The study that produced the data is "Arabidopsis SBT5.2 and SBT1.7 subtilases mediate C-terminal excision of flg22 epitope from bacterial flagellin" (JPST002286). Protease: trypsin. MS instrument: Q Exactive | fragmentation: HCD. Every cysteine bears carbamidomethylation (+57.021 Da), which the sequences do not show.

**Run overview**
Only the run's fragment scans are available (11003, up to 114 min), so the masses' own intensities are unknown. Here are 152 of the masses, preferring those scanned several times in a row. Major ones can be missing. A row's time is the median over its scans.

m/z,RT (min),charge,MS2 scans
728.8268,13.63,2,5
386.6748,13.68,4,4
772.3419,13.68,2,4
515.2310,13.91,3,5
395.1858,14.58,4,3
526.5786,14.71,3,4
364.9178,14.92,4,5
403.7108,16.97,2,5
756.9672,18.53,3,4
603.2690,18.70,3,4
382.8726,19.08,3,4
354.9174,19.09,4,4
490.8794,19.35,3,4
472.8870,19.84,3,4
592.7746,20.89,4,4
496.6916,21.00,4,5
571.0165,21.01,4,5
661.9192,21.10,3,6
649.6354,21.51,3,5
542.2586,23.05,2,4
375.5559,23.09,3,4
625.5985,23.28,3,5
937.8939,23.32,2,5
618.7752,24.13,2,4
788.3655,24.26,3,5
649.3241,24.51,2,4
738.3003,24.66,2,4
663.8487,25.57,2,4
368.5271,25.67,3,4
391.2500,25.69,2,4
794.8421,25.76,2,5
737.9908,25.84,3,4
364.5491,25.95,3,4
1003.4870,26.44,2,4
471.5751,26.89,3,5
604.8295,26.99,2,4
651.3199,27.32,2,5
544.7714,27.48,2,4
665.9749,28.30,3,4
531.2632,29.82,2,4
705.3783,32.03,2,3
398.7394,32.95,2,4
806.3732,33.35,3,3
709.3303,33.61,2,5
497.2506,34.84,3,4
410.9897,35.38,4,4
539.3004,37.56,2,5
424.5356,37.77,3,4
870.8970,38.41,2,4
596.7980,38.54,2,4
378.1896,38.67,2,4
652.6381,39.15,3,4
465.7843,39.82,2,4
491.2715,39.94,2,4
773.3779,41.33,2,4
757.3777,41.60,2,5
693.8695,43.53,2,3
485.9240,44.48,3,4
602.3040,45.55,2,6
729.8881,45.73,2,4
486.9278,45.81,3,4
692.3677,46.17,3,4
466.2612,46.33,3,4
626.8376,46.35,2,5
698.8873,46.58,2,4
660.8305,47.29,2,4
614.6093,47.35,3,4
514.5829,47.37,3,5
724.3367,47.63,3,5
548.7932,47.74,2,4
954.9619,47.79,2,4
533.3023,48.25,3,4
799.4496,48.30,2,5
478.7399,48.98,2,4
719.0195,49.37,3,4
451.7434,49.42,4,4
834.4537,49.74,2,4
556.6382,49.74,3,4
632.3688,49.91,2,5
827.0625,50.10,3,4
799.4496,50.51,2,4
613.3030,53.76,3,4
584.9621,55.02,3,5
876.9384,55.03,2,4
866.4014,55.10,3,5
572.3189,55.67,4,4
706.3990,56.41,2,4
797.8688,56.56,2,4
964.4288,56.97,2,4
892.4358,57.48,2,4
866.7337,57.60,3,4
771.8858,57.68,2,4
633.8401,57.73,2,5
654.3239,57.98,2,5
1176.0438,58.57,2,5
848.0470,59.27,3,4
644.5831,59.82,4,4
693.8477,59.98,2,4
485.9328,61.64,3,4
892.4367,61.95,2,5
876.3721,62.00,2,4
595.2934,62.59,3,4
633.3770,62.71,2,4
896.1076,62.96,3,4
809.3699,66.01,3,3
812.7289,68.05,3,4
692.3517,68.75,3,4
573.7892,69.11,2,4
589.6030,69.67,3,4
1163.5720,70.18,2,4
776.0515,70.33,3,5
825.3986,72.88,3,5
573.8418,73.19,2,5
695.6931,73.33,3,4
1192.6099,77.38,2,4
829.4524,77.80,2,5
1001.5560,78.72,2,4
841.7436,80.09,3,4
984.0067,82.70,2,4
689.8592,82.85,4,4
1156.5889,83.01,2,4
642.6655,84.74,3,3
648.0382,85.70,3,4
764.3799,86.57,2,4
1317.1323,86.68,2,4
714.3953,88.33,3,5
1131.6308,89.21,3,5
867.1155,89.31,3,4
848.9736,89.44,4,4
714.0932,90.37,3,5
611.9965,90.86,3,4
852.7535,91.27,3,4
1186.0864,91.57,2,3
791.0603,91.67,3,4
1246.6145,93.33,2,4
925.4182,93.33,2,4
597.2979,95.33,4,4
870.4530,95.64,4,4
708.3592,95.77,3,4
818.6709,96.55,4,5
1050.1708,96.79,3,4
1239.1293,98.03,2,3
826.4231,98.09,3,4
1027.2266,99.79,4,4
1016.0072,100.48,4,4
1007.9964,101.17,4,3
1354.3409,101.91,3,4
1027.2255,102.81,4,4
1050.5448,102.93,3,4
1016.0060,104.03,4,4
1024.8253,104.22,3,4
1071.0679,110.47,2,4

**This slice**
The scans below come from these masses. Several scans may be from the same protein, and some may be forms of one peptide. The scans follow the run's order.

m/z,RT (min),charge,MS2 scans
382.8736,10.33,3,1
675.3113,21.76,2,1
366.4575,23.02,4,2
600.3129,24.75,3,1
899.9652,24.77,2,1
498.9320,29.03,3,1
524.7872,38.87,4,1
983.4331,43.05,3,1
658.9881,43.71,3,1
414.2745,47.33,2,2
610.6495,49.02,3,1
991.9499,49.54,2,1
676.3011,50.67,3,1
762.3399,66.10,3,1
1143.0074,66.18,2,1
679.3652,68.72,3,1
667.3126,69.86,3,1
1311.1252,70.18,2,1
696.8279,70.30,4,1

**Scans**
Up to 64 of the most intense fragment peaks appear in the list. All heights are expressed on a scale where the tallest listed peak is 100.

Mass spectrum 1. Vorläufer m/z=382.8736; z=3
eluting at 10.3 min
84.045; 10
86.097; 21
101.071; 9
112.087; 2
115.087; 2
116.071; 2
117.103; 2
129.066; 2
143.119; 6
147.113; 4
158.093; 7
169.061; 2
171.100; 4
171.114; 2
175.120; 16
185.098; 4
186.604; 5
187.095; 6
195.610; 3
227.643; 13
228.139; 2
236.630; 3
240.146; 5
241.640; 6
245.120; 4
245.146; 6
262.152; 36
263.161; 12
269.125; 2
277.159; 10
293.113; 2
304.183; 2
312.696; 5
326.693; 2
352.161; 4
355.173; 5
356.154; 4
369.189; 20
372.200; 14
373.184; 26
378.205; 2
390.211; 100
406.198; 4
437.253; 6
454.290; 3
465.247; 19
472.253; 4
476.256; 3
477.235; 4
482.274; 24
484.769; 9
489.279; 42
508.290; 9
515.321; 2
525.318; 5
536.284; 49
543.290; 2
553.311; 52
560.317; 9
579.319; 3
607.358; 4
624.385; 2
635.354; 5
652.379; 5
Candidates, best first:
1. RPSM[+15.9949]VAVTNR [95%]
Annotation: 390.211 [y3]; 489.279 [y4]; 373.184 [y3-NH3]; 175.120 [y1]; 372.200 [y3-H2O]; 560.317 [y5]; 158.093 [y1-NH3]; 245.146 [y4++]; 187.095 [y3-NH3++]; 186.604 [y3-H2O++]; 171.100 [b3++]; 472.253 [y4-NH3]; 236.630 [y4-NH3++]; 195.610 [y3++]; 112.087 [imm. R-NH3]; 543.290 [y5-NH3]

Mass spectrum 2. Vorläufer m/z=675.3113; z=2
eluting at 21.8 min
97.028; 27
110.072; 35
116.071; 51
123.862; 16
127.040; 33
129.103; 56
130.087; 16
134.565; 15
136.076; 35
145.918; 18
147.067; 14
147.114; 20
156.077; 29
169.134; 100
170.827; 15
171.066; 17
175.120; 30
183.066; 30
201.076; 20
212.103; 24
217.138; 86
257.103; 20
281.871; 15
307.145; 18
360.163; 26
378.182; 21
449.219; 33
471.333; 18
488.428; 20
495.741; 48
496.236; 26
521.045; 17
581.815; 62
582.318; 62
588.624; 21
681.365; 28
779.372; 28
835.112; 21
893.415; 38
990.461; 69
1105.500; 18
Candidates, best first:
1. IMDPNSGSVAACK [99%]
Annotation: 217.138 [a2]; 990.461 [y10]; 129.103 [y1-H2O]; 495.741 [y10++]; 893.415 [y9]; 449.219 [y4]; 779.372 [y8]; 360.163 [b3]; 378.182 [y3]; 147.114 [y1]; 1105.500 [y11]; 307.145 [y2]; 130.087 [y1-NH3]

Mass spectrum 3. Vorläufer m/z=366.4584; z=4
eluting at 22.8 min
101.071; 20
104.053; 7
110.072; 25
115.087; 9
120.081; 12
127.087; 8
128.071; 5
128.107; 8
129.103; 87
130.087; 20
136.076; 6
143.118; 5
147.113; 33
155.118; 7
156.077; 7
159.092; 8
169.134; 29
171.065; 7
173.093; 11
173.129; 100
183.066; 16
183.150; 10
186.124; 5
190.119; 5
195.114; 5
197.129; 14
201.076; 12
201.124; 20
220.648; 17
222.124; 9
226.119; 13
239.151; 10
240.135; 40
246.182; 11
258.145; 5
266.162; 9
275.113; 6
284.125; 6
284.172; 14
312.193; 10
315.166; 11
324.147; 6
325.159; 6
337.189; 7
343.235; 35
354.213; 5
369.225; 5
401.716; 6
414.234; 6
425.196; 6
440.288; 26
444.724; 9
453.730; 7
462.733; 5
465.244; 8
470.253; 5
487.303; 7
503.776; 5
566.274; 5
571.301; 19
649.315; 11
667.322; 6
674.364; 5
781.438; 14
Candidates, best first:
1. TVQKPQPLTWHK [99%]
Annotation: 173.129 [a2]; 129.103 [y1-H2O]; 147.113 [y1]; 110.072 [imm. H]; 130.087 [y1-NH3]; 101.071 [imm. Q]; 201.124 [b2]; 571.301 [y4]; 284.172 [y2]; 781.438 [y6]; 312.193 [internal-PLT]; 266.162 [y2-H2O]; 159.092 [imm. W]; 425.196 [internal-TWH]; 503.776 [y8++]; 354.213 [internal-QKP]; 470.253 [y3]

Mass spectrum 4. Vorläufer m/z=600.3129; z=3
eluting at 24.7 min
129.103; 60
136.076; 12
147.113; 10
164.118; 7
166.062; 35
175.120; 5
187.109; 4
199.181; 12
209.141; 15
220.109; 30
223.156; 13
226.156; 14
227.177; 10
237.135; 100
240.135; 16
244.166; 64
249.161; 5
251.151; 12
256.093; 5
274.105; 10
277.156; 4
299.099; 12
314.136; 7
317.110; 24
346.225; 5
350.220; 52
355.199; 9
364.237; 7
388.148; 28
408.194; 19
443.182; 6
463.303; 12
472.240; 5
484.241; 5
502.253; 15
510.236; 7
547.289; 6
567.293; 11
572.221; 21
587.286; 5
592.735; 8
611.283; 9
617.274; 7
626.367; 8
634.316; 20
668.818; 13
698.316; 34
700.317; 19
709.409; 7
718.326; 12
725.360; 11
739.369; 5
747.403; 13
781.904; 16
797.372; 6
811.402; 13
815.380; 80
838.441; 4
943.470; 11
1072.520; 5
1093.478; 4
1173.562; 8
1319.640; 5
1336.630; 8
Candidates, best first:
1. VHIIYTEKPTDEEPK [99%]
Annotation: 237.135 [b2]; 815.380 [y7]; 244.166 [y2]; 129.103 [y1-H2O]; 350.220 [b3]; 572.221 [internal-PTDEE]; 408.194 [y7++]; 700.317 [y6-H2O]; 781.904 [y13++]; 209.141 [a2]; 502.253 [y4]; 226.156 [y2-H2O]; 223.156 [internal-HI-CO]; 668.818 [y11++]; 718.326 [y6]; 463.303 [b4]; 251.151 [internal-HI]; 136.076 [imm. Y]; 199.181 [internal-II-CO]; 567.293 [y14+++]; 725.360 [y12++]; 943.470 [y8]; 227.177 [internal-II]; 147.113 [y1]; 355.199 [y3-H2O]; 1173.562 [y10]; 1336.630 [y11]; 626.367 [b5]; 314.136 [internal-PTD]; 709.409 [b6-H2O]; 617.274 [y5]; 364.237 [internal-HII]; 797.372 [y7-H2O]; 443.182 [internal-PTDE]; 249.161 [internal-IY-CO]; 587.286 [y10++]; 484.241 [y4-H2O]; 1072.520 [y9]; 472.240 [y8++]; 838.441 [b7-H2O]; 187.109 [y3++]; 277.156 [internal-IY]

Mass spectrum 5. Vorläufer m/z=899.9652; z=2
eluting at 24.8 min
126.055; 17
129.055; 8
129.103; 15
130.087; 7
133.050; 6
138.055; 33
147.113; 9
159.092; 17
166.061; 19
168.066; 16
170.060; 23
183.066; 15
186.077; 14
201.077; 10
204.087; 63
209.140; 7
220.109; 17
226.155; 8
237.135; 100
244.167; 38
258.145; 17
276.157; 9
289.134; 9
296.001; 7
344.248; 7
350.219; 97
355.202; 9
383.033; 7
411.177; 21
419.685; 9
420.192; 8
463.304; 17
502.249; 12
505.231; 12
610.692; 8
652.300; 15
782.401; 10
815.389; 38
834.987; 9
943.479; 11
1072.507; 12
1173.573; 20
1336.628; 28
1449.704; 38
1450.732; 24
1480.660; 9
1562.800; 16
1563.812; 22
Same neutral mass as scan 4, in a different charge state and at about the same time. Shared peaks include that scan's y1, y2, y4, y7, y8, y9, y10 and y11.
Candidates, best first:
1. VHIIYTEKPTDEEPK [99%]
Annotation: 237.135 [b2]; 350.219 [b3]; 244.167 [y2]; 815.389 [y7]; 1449.704 [y12]; 1336.628 [y11]; 1563.812 [y13 isotope]; 1173.573 [y10]; 463.304 [b4]; 258.145 [internal-EK]; 1562.800 [y13]; 129.103 [y1-H2O]; 1072.507 [y9]; 502.249 [y4]; 943.479 [y8]; 355.202 [y3-H2O]; 147.113 [y1]; 226.155 [y2-H2O]; 130.087 [y1-NH3]; 209.140 [a2]

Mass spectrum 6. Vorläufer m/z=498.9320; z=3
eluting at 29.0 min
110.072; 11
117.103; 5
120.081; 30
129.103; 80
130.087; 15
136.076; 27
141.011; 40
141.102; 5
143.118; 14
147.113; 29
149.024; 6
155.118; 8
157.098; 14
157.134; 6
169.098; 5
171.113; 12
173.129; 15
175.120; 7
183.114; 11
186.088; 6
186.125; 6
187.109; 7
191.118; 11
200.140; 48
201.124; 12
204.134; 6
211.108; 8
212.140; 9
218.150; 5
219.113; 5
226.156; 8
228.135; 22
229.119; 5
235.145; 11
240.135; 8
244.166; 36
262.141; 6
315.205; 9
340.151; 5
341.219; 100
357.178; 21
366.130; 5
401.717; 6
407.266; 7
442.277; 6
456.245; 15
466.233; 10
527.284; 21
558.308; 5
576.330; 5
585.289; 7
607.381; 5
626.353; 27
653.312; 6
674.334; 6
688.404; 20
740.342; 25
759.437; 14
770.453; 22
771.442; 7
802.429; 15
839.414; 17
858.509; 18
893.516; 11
Candidates, best first:
1. VQEVEANVVADPPK [99%]
Annotation: 341.219 [y3]; 129.103 [y1-H2O]; 200.140 [a2]; 244.166 [y2]; 147.113 [y1]; 626.353 [y6]; 228.135 [b2]; 527.284 [y5]; 357.178 [b3]; 456.245 [b4]; 130.087 [y1-NH3]; 171.113 [y3++]; 211.108 [b2-NH3]; 226.156 [y2-H2O]; 585.289 [b5]; 340.151 [b3-NH3]

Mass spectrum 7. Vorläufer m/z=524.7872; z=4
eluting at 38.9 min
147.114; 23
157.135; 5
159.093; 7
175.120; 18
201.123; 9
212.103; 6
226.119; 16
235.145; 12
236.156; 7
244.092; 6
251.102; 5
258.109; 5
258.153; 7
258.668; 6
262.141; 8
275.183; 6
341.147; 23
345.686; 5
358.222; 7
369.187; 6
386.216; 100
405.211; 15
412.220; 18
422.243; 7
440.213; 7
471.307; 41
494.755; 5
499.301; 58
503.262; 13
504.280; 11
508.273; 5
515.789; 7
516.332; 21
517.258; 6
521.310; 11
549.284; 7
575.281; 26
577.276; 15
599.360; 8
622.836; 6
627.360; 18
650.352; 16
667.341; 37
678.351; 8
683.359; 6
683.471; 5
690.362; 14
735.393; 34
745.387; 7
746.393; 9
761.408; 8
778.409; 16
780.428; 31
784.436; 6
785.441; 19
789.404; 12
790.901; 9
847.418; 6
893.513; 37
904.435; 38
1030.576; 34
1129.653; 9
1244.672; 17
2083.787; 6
Candidates, best first:
1. RTQIQPQDVHLIYVTER [99%]
Annotation: 386.216 [b3]; 499.301 [b4]; 471.307 [a4]; 667.341 [y5]; 893.513 [y7]; 1030.576 [y8]; 735.393 [y12++]; 780.428 [y6]; 341.147 [internal-PQD]; 627.360 [b5]; 175.120 [y1]; 1244.672 [y10]; 226.119 [internal-QP]; 650.352 [b11-NH3++]; 405.211 [y3]; 577.276 [internal-PQDVH]; 690.362 [internal-PQDVHL]; 504.280 [y4]; 201.123 [internal-VT]; 678.351 [y11-NH3++]; 440.213 [internal-PQDV]; 515.789 [y8++]; 358.222 [a3]; 244.092 [internal-QD]; 369.187 [b3-NH3]; 622.836 [y10++]

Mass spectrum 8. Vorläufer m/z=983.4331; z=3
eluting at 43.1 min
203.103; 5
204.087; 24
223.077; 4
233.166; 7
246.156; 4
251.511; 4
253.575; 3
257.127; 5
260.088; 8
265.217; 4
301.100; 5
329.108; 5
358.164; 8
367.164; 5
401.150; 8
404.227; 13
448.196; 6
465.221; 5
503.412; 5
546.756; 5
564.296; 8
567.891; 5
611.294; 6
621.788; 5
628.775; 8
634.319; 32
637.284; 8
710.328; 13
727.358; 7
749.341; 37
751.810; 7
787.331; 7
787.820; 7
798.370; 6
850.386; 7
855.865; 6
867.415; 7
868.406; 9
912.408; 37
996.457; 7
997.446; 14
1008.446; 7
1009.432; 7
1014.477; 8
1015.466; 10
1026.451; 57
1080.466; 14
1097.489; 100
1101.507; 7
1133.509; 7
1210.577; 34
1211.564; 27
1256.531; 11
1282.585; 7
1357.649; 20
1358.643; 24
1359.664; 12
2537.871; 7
Candidates, best first:
1. QQAHVYSAESGDCSAFLANYDTESAAR [99%]
Annotation: 1097.489 [y10]; 1026.451 [y9]; 912.408 [y8]; 749.341 [y7]; 1210.577 [y11]; 634.319 [y6]; 1358.643 [y12 isotope]; 1357.649 [y12]; 997.446 [b9-NH3]; 1080.466 [y10-NH3]; 404.227 [y4]; 710.328 [b6-NH3]; 1256.531 [b12-NH3]; 868.406 [b8-NH3]; 564.296 [b5]; 260.088 [internal-SGD]; 1014.477 [b9]; 637.284 [b12++]; 628.775 [b12-NH3++]; 727.358 [b6]; 996.457 [b9-H2O]; 1101.507 [b10]; 1008.446 [y9-H2O]; 1009.432 [y9-NH3]; 751.810 [b14-H2O++]; 867.415 [b8-H2O]; 787.820 [b15-NH3++]; 787.331 [b15-H2O++]; 448.196 [b4-NH3]; 465.221 [b4]; 257.127 [b2]; 246.156 [y2]

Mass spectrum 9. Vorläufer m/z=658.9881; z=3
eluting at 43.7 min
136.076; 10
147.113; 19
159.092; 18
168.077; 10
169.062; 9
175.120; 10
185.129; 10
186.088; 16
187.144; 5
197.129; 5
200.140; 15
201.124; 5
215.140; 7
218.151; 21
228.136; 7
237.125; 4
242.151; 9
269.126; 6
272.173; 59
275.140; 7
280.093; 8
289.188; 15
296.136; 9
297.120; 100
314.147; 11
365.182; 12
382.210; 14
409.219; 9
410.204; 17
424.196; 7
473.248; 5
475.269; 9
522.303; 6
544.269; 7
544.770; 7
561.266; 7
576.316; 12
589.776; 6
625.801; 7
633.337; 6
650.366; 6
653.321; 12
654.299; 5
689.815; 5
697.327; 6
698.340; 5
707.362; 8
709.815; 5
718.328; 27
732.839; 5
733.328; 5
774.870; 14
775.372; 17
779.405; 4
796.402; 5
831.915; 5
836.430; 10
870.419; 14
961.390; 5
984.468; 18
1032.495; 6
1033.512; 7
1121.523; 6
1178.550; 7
Candidates, best first:
1. QGQLLGAEGHNYMTWAAK [99%]
Annotation: 297.120 [b3-NH3]; 718.328 [y13++]; 218.151 [y2]; 147.113 [y1]; 159.092 [imm. W]; 984.468 [y8]; 410.204 [b4-NH3]; 775.372 [y14++ isotope]; 186.088 [b2]; 289.188 [y3]; 200.140 [y2-H2O]; 870.419 [y7]; 774.870 [y14++]; 653.321 [p-NH3+++]; 576.316 [y5]; 314.147 [b3]; 136.076 [imm. Y]; 168.077 [b2-H2O]; 836.430 [b9-H2O]; 296.136 [b3-H2O]; 475.269 [y4]; 409.219 [b4-H2O]; 169.062 [b2-NH3]; 242.151 [internal-QL]; 707.362 [y6]; 625.801 [b12-H2O++]; 544.770 [b11-H2O++ isotope]; 544.269 [b11-H2O++]; 1178.550 [y10]; 561.266 [y9++]; 522.303 [b5-H2O]; 589.776 [y10++]; 650.366 [b7-H2O]; 1121.523 [y9]; 201.124 [y2-NH3]; 709.815 [y13-NH3++]; 689.815 [y12++]; 654.299 [y11++]; 779.405 [b8-H2O]

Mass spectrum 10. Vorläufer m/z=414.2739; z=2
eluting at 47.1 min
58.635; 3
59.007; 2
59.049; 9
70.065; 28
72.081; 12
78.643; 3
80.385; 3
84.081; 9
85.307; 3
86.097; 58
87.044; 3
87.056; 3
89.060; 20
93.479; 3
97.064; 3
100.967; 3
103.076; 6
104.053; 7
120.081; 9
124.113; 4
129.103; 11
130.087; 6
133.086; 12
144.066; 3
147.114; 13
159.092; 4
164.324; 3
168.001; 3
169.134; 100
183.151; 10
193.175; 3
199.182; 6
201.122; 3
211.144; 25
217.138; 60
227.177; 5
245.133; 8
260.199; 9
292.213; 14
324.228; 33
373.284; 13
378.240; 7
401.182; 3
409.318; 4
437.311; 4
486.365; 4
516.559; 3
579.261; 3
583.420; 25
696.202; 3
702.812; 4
Candidates, best first:
1. LMPLLLK [85%]
Annotation: 217.138 [a2]; 86.097 [imm. L/I]; 324.228 [internal-PLL]; 70.065 [imm. P]; 211.144 [internal-PL]; 583.420 [y5]; 292.213 [y5++]; 373.284 [y3]; 147.114 [y1]; 129.103 [y1-H2O]; 183.151 [internal-PL-CO]; 260.199 [y2]; 84.081 [imm. K-NH3]; 245.133 [b2]; 104.053 [imm. M]; 130.087 [y1-NH3]; 199.182 [internal-LL-CO]; 227.177 [internal-LL]; 437.311 [internal-PLLL]; 486.365 [y4]

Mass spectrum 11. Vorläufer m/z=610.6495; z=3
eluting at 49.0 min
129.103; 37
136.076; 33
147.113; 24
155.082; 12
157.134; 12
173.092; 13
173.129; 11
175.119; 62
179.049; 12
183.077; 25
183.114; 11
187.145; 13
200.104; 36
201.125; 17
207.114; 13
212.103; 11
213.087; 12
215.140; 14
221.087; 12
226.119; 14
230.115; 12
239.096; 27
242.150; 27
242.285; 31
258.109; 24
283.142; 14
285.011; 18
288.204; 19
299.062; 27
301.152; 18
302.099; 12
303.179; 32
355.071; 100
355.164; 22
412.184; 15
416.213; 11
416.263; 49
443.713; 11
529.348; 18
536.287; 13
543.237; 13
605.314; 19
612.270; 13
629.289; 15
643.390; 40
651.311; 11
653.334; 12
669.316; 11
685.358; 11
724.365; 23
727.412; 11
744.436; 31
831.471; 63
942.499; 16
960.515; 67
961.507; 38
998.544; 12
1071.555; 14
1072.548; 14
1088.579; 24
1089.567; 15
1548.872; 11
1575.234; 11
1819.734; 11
Candidates, best first: no reliable match

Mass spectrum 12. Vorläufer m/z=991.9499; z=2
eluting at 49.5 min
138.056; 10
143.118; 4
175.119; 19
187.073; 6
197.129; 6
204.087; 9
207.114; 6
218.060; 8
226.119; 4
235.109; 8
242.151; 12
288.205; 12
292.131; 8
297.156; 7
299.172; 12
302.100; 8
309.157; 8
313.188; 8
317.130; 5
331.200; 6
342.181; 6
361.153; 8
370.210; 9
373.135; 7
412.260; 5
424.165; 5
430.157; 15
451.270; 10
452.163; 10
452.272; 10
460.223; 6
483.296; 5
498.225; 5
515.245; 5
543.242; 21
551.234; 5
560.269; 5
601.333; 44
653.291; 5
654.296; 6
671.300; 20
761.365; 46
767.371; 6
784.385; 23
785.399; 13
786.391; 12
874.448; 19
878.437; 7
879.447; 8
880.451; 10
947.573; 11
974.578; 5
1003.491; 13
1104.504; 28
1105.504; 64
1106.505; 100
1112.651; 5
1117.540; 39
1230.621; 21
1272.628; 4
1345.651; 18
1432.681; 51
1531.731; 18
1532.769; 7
Candidates, best first:
1. YAGCVSDINEICPSELR [99%]
Annotation: 1432.681 [y12]; 761.365 [y6]; 601.333 [y5]; 1117.540 [y9]; 1230.621 [y10]; 874.448 [y7]; 175.119 [y1]; 1345.651 [y11]; 1003.491 [y8]; 288.205 [y2]; 452.163 [b4]; 235.109 [b2]; 292.131 [b3]; 207.114 [a2]; 424.165 [a4]; 317.130 [internal-GCV]; 551.234 [b5]

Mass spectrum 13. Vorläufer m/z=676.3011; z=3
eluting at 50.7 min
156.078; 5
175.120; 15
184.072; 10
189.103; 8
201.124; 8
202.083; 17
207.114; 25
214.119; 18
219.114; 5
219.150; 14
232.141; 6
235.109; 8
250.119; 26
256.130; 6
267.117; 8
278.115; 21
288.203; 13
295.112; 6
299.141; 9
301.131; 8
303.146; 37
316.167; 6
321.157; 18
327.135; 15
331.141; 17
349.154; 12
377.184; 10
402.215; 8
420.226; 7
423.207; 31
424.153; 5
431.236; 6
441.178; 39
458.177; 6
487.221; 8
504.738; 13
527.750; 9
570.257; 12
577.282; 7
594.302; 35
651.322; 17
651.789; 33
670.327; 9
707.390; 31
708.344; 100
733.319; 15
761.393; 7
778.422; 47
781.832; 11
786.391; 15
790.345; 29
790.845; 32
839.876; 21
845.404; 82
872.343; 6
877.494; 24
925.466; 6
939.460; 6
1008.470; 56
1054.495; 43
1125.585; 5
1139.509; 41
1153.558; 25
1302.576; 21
Candidates, best first:
1. GGSFVNYYMYHGGTNFGR [99%]
Annotation: 708.344 [y7]; 845.404 [y8]; 1008.470 [y9]; 1139.509 [y10]; 441.178 [internal-NYY]; 594.302 [y5]; 651.789 [y11++]; 790.845 [y13++ isotope]; 423.207 [y8++]; 790.345 [y13++]; 250.119 [internal-NY-CO]; 207.114 [internal-SF-CO]; 278.115 [internal-NY]; 1302.576 [y11]; 839.876 [y14++]; 321.157 [a4]; 214.119 [internal-VN]; 331.141 [b4-H2O]; 651.322 [y6]; 202.083 [b3]; 175.120 [y1]; 327.135 [internal-YY]; 733.319 [y12++]; 504.738 [y9++]; 570.257 [y10++]; 349.154 [b4]; 781.832 [y13-NH3++]; 377.184 [internal-VNY]; 184.072 [b3-H2O]; 299.141 [internal-YY-CO]; 301.131 [internal-YH]; 235.109 [internal-SF]; 267.117 [internal-YM-CO]; 458.177 [internal-YYM]; 295.112 [internal-YM]; 232.141 [y2]

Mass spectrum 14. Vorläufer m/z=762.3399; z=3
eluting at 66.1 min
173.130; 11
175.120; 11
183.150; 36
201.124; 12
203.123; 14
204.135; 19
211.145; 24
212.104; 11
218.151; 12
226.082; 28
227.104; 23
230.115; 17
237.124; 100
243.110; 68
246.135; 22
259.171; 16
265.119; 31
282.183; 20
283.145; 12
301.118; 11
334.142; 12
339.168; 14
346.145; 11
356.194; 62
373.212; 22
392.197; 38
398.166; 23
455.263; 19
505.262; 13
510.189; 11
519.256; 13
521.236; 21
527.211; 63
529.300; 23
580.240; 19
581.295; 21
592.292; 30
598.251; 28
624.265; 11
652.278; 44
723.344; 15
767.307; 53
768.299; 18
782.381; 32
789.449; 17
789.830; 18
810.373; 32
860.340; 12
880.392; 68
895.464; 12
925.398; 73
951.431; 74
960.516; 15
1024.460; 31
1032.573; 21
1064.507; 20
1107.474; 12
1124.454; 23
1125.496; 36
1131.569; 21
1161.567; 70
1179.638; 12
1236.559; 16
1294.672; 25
Candidates, best first:
1. TYFDAPEGNEPLALDMEGMGK [99%]
Annotation: 237.124 [a2]; 951.431 [y9]; 1161.567 [y11]; 880.392 [y8]; 527.211 [b4]; 767.307 [y7]; 652.278 [y6]; 392.197 [y4]; 183.150 [internal-PL-CO]; 265.119 [b2]; 598.251 [b5]; 211.145 [internal-PL]; 227.104 [internal-PE]; 398.166 [internal-PEGN]; 1124.454 [b10]; 521.236 [y5]; 581.295 [y11++]; 1064.507 [y10]; 282.183 [internal-PLA]; 204.135 [y2]; 580.240 [b5-H2O]; 334.142 [internal-FDA]; 624.265 [internal-PEGNEP]
Probably co-isolated: NQLVSLFTQQTVDSMSSAEAK/3 at m/z 762.04, with 218.151 [y2]; 243.110 [b2]; 356.194 [b3]; 455.263 [b4]; 505.262 [y5]; 592.292 [y6]; 925.398 [y9]; 1024.460 [y10]

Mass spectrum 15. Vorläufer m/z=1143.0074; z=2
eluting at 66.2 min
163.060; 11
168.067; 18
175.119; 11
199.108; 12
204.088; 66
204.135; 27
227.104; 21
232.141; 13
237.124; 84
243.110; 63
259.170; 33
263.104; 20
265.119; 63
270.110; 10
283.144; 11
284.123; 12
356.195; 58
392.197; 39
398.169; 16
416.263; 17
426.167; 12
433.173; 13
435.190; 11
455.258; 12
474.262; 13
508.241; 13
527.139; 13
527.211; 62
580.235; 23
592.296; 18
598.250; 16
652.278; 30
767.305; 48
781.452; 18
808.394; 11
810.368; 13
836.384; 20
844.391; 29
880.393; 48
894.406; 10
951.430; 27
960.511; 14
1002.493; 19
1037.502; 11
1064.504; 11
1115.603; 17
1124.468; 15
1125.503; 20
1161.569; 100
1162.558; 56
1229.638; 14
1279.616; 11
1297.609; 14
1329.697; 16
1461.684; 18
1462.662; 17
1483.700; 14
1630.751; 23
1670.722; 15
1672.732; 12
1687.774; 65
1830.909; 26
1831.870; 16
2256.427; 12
The same neutral mass as scan 14, at another charge and at about the same time. Recurring here: scan 14's y2, y4, y6, y7, y8, y9, y10 and y11.
Candidates, best first:
1. TYFDAPEGNEPLALDMEGMGK [99%]
Annotation: 1161.569 [y11]; 237.124 [a2]; 1687.774 [y16]; 265.119 [b2]; 527.211 [b4]; 767.305 [y7]; 880.393 [y8]; 392.197 [y4]; 652.278 [y6]; 844.391 [y16++]; 204.135 [y2]; 951.430 [y9]; 580.235 [b5-H2O]; 227.104 [internal-PE]; 263.104 [internal-FD]; 1461.684 [y14]; 398.169 [internal-PEGN]; 598.250 [b5]; 1670.722 [y16-NH3]; 1124.468 [b10]; 199.108 [internal-PE-CO]; 284.123 [internal-DAP]; 426.167 [internal-YFD]; 1064.504 [y10]

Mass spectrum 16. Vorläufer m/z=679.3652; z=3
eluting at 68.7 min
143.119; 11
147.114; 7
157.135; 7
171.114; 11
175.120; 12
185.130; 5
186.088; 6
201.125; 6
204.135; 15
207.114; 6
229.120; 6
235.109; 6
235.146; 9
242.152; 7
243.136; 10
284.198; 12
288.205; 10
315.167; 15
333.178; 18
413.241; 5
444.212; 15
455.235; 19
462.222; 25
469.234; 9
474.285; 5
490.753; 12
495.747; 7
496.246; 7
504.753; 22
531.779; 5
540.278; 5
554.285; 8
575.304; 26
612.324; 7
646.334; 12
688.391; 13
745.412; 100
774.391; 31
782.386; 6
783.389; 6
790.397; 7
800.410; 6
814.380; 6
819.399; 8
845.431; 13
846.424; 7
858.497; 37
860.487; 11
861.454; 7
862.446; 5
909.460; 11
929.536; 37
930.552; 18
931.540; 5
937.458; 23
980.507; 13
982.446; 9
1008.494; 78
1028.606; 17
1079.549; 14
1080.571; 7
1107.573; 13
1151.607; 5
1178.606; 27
Candidates, best first:
1. GFLRGDQYAVALGLLEEGK [99%]
Annotation: 745.412 [y7]; 1008.494 [b9]; 858.497 [y8]; 929.536 [y9]; 774.391 [b7]; 1178.606 [b11]; 575.304 [y5]; 462.222 [y4]; 937.458 [b8]; 504.753 [b9++]; 333.178 [y3]; 1028.606 [y10]; 315.167 [y3-H2O]; 204.135 [y2]; 444.212 [y4-H2O]; 1107.573 [b10]; 688.391 [y6]; 284.198 [internal-VAL]; 646.334 [b6]; 171.114 [internal-AV]; 909.460 [a8]; 143.119 [internal-AV-CO]; 243.136 [internal-LE]; 469.234 [b8++]; 554.285 [b10++]; 157.135 [internal-AL-CO]; 496.246 [b9-H2O++ isotope]; 147.114 [y1]; 495.747 [b9-H2O++]; 242.152 [internal-AVA]; 235.109 [internal-YA]; 207.114 [internal-YA-CO]; 474.285 [b4]; 413.241 [internal-GLLE]; 185.130 [internal-AL]

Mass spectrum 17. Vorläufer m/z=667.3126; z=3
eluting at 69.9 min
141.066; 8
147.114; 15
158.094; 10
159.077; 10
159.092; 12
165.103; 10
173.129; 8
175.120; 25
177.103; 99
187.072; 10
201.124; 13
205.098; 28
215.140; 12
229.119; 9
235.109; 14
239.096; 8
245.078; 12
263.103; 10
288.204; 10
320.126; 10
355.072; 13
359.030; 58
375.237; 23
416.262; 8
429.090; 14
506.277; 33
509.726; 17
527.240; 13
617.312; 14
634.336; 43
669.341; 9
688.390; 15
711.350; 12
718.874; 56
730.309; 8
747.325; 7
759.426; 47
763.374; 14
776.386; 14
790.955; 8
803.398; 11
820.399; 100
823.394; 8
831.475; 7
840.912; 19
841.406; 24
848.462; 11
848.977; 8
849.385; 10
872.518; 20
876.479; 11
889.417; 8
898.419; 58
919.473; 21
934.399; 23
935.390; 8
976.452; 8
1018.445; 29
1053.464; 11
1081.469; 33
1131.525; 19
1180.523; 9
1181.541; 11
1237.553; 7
Candidates, best first:
1. GFDEDVRDFVGEQMSLR [99%]
Annotation: 820.399 [y7]; 177.103 [a2]; 898.419 [y15++]; 718.874 [y12++]; 634.336 [y5]; 1081.469 [b9]; 506.277 [y4]; 205.098 [b2]; 175.120 [y1]; 841.406 [y14++ isotope]; 934.399 [b8]; 375.237 [y3]; 919.473 [y8]; 840.912 [y14++]; 617.312 [y5-NH3]; 235.109 [internal-FD-CO]; 776.386 [y13++]; 763.374 [y6]; 201.124 [internal-SL]; 245.078 [internal-DE]; 1053.464 [a9]; 158.094 [y1-NH3]; 320.126 [b3]; 187.072 [internal-GE]; 263.103 [internal-FD]; 159.077 [internal-GE-CO]; 288.204 [y2]; 1180.523 [b10]; 669.341 [y11++]; 889.417 [y15-H2O++]; 173.129 [internal-SL-CO]; 1237.553 [b11]

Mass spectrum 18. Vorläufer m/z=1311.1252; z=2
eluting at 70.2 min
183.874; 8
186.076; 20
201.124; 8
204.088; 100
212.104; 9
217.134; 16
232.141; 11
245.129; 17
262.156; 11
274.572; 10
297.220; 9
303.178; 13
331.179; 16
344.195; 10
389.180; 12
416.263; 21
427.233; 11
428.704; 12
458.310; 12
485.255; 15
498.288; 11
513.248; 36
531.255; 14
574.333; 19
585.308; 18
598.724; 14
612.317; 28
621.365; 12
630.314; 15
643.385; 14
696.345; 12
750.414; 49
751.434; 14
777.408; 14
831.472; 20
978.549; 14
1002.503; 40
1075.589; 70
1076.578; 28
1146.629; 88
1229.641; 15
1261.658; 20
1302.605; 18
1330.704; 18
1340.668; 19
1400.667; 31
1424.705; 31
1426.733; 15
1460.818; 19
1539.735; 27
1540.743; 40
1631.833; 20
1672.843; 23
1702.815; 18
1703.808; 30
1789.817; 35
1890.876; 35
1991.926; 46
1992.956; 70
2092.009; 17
Candidates, best first:
1. TAGGPFVTTSYDYDAPIDEYGLIR [99%]
Annotation: 1146.629 [y10]; 1075.589 [y9]; 750.414 [y6]; 1991.926 [y17]; 1540.743 [y13 isotope]; 513.248 [b6-H2O]; 1890.876 [y16]; 1789.817 [y15]; 1424.705 [y12]; 1703.808 [y14 isotope]; 612.317 [b7-H2O]; 1539.735 [y13]; 1261.658 [y11]; 1702.815 [y14]; 1302.605 [p-NH3++]; 630.314 [b7]; 531.255 [b6]; 458.310 [y4]; 621.365 [y5]; 344.195 [internal-PFV]; 212.104 [b3-H2O]

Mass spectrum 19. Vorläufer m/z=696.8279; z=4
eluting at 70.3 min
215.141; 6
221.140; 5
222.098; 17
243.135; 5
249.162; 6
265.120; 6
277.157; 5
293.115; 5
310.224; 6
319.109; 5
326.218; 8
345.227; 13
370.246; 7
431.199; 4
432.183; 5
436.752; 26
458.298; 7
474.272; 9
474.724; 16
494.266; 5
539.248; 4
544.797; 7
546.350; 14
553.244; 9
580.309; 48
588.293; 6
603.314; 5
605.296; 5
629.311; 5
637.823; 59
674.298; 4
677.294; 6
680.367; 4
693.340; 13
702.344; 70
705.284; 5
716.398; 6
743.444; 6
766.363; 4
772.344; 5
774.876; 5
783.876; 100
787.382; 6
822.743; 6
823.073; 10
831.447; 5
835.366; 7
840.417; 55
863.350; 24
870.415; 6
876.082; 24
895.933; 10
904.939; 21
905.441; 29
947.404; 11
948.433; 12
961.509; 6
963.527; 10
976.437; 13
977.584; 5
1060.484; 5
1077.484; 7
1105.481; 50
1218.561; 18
Candidates, best first:
1. SACLRDCLELYEDATDRLEEAVR [99%]
Annotation: 783.876 [y13++]; 702.344 [y12++]; 637.823 [y11++]; 840.417 [y14++]; 1105.481 [b9]; 580.309 [y10++]; 905.441 [y15++ isotope]; 436.752 [y7++]; 876.082 [y21+++]; 863.350 [b7]; 904.939 [y15++]; 1218.561 [b10]; 976.437 [b8]; 693.340 [y12-H2O++]; 345.227 [y3]; 823.073 [y20+++ isotope]; 895.933 [y15-H2O++]; 474.272 [y4]; 553.244 [b9++]; 1077.484 [a9]; 249.162 [internal-LY-CO]; 716.398 [y6]; 265.120 [internal-YE-CO]; 215.141 [internal-LE-CO]; 588.293 [b5]; 822.743 [y20+++]; 603.314 [y5]; 319.109 [b3]; 629.311 [y11-NH3++]; 243.135 [internal-LE]; 293.115 [internal-YE]; 277.157 [internal-LY]; 774.876 [y13-H2O++]; 494.266 [y8++]

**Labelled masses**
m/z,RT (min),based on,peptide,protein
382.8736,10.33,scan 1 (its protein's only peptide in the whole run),RPSM[+15.9949]VAVTNR,Inactive receptor kinase RLK902 (A0A1S3ZZD2) (rests on one peptide)
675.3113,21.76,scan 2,IMDPNSGSVAACK,1-acylglycerol-3-phosphate O-acyltransferase (A0A7G2E653)
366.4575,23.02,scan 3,TVQKPQPLTWHK,BGAL3
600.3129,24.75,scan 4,VHIIYTEKPTDEEPK,Inhibitor I9 domain-containing protein (Q8LAP0)
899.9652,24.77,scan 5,VHIIYTEKPTDEEPK,Inhibitor I9 domain-containing protein (Q8LAP0)
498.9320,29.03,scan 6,VQEVEANVVADPPK,Transcriptional regulator SutA RNAP-binding domain-containing protein (Q88B13)
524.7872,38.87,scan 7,RTQIQPQDVHLIYVTER,hypothetical protein (A0A178WNC1)
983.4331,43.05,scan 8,QQAHVYSAESGDCSAFLANYDTESAAR,BGAL3
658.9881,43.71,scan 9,QGQLLGAEGHNYMTWAAK,BGAL3
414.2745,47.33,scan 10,LMPLLLK,SAL1
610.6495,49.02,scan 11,unlabelled,-
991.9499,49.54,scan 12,YAGCVSDINEICPSELR,1-acylglycerol-3-phosphate O-acyltransferase (A0A7G2E653)
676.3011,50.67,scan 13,GGSFVNYYMYHGGTNFGR,BGAL3
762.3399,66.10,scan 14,TYFDAPEGNEPLALDMEGMGK,BGAL3
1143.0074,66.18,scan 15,TYFDAPEGNEPLALDMEGMGK,BGAL3
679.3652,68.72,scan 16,GFLRGDQYAVALGLLEEGK,SAL1
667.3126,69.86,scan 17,GFDEDVRDFVGEQMSLR,EMB2360
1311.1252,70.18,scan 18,TAGGPFVTTSYDYDAPIDEYGLIR,BGAL3
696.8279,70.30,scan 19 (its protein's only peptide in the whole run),SACLRDCLELYEDATDRLEEAVR,MBB18.16 (rests on one peptide)

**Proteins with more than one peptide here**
- Scans 2 and 12: 2 peptides of 1-acylglycerol-3-phosphate O-acyltransferase (AT9943_LOCUS5530, A0A7G2E653, Arabidopsis thaliana). These scans cover residues 506-535 of its 602 residues.
- Scans 3, 8, 9, 13, 14, 15 and 18: 6 peptides of Beta-galactosidase 3 (BGAL3, Q9SCV9, Arabidopsis thaliana). These scans cover residues 193-210, 290-331, 366-392 and 619-651 of its 856 residues.
- Scans 10 and 16: 2 peptides of 3'(2'),5'-bisphosphate nucleotidase 1 (SAL1, Q42546, Arabidopsis thaliana). These scans cover residues 141-159 and 332-338 of its 353 residues.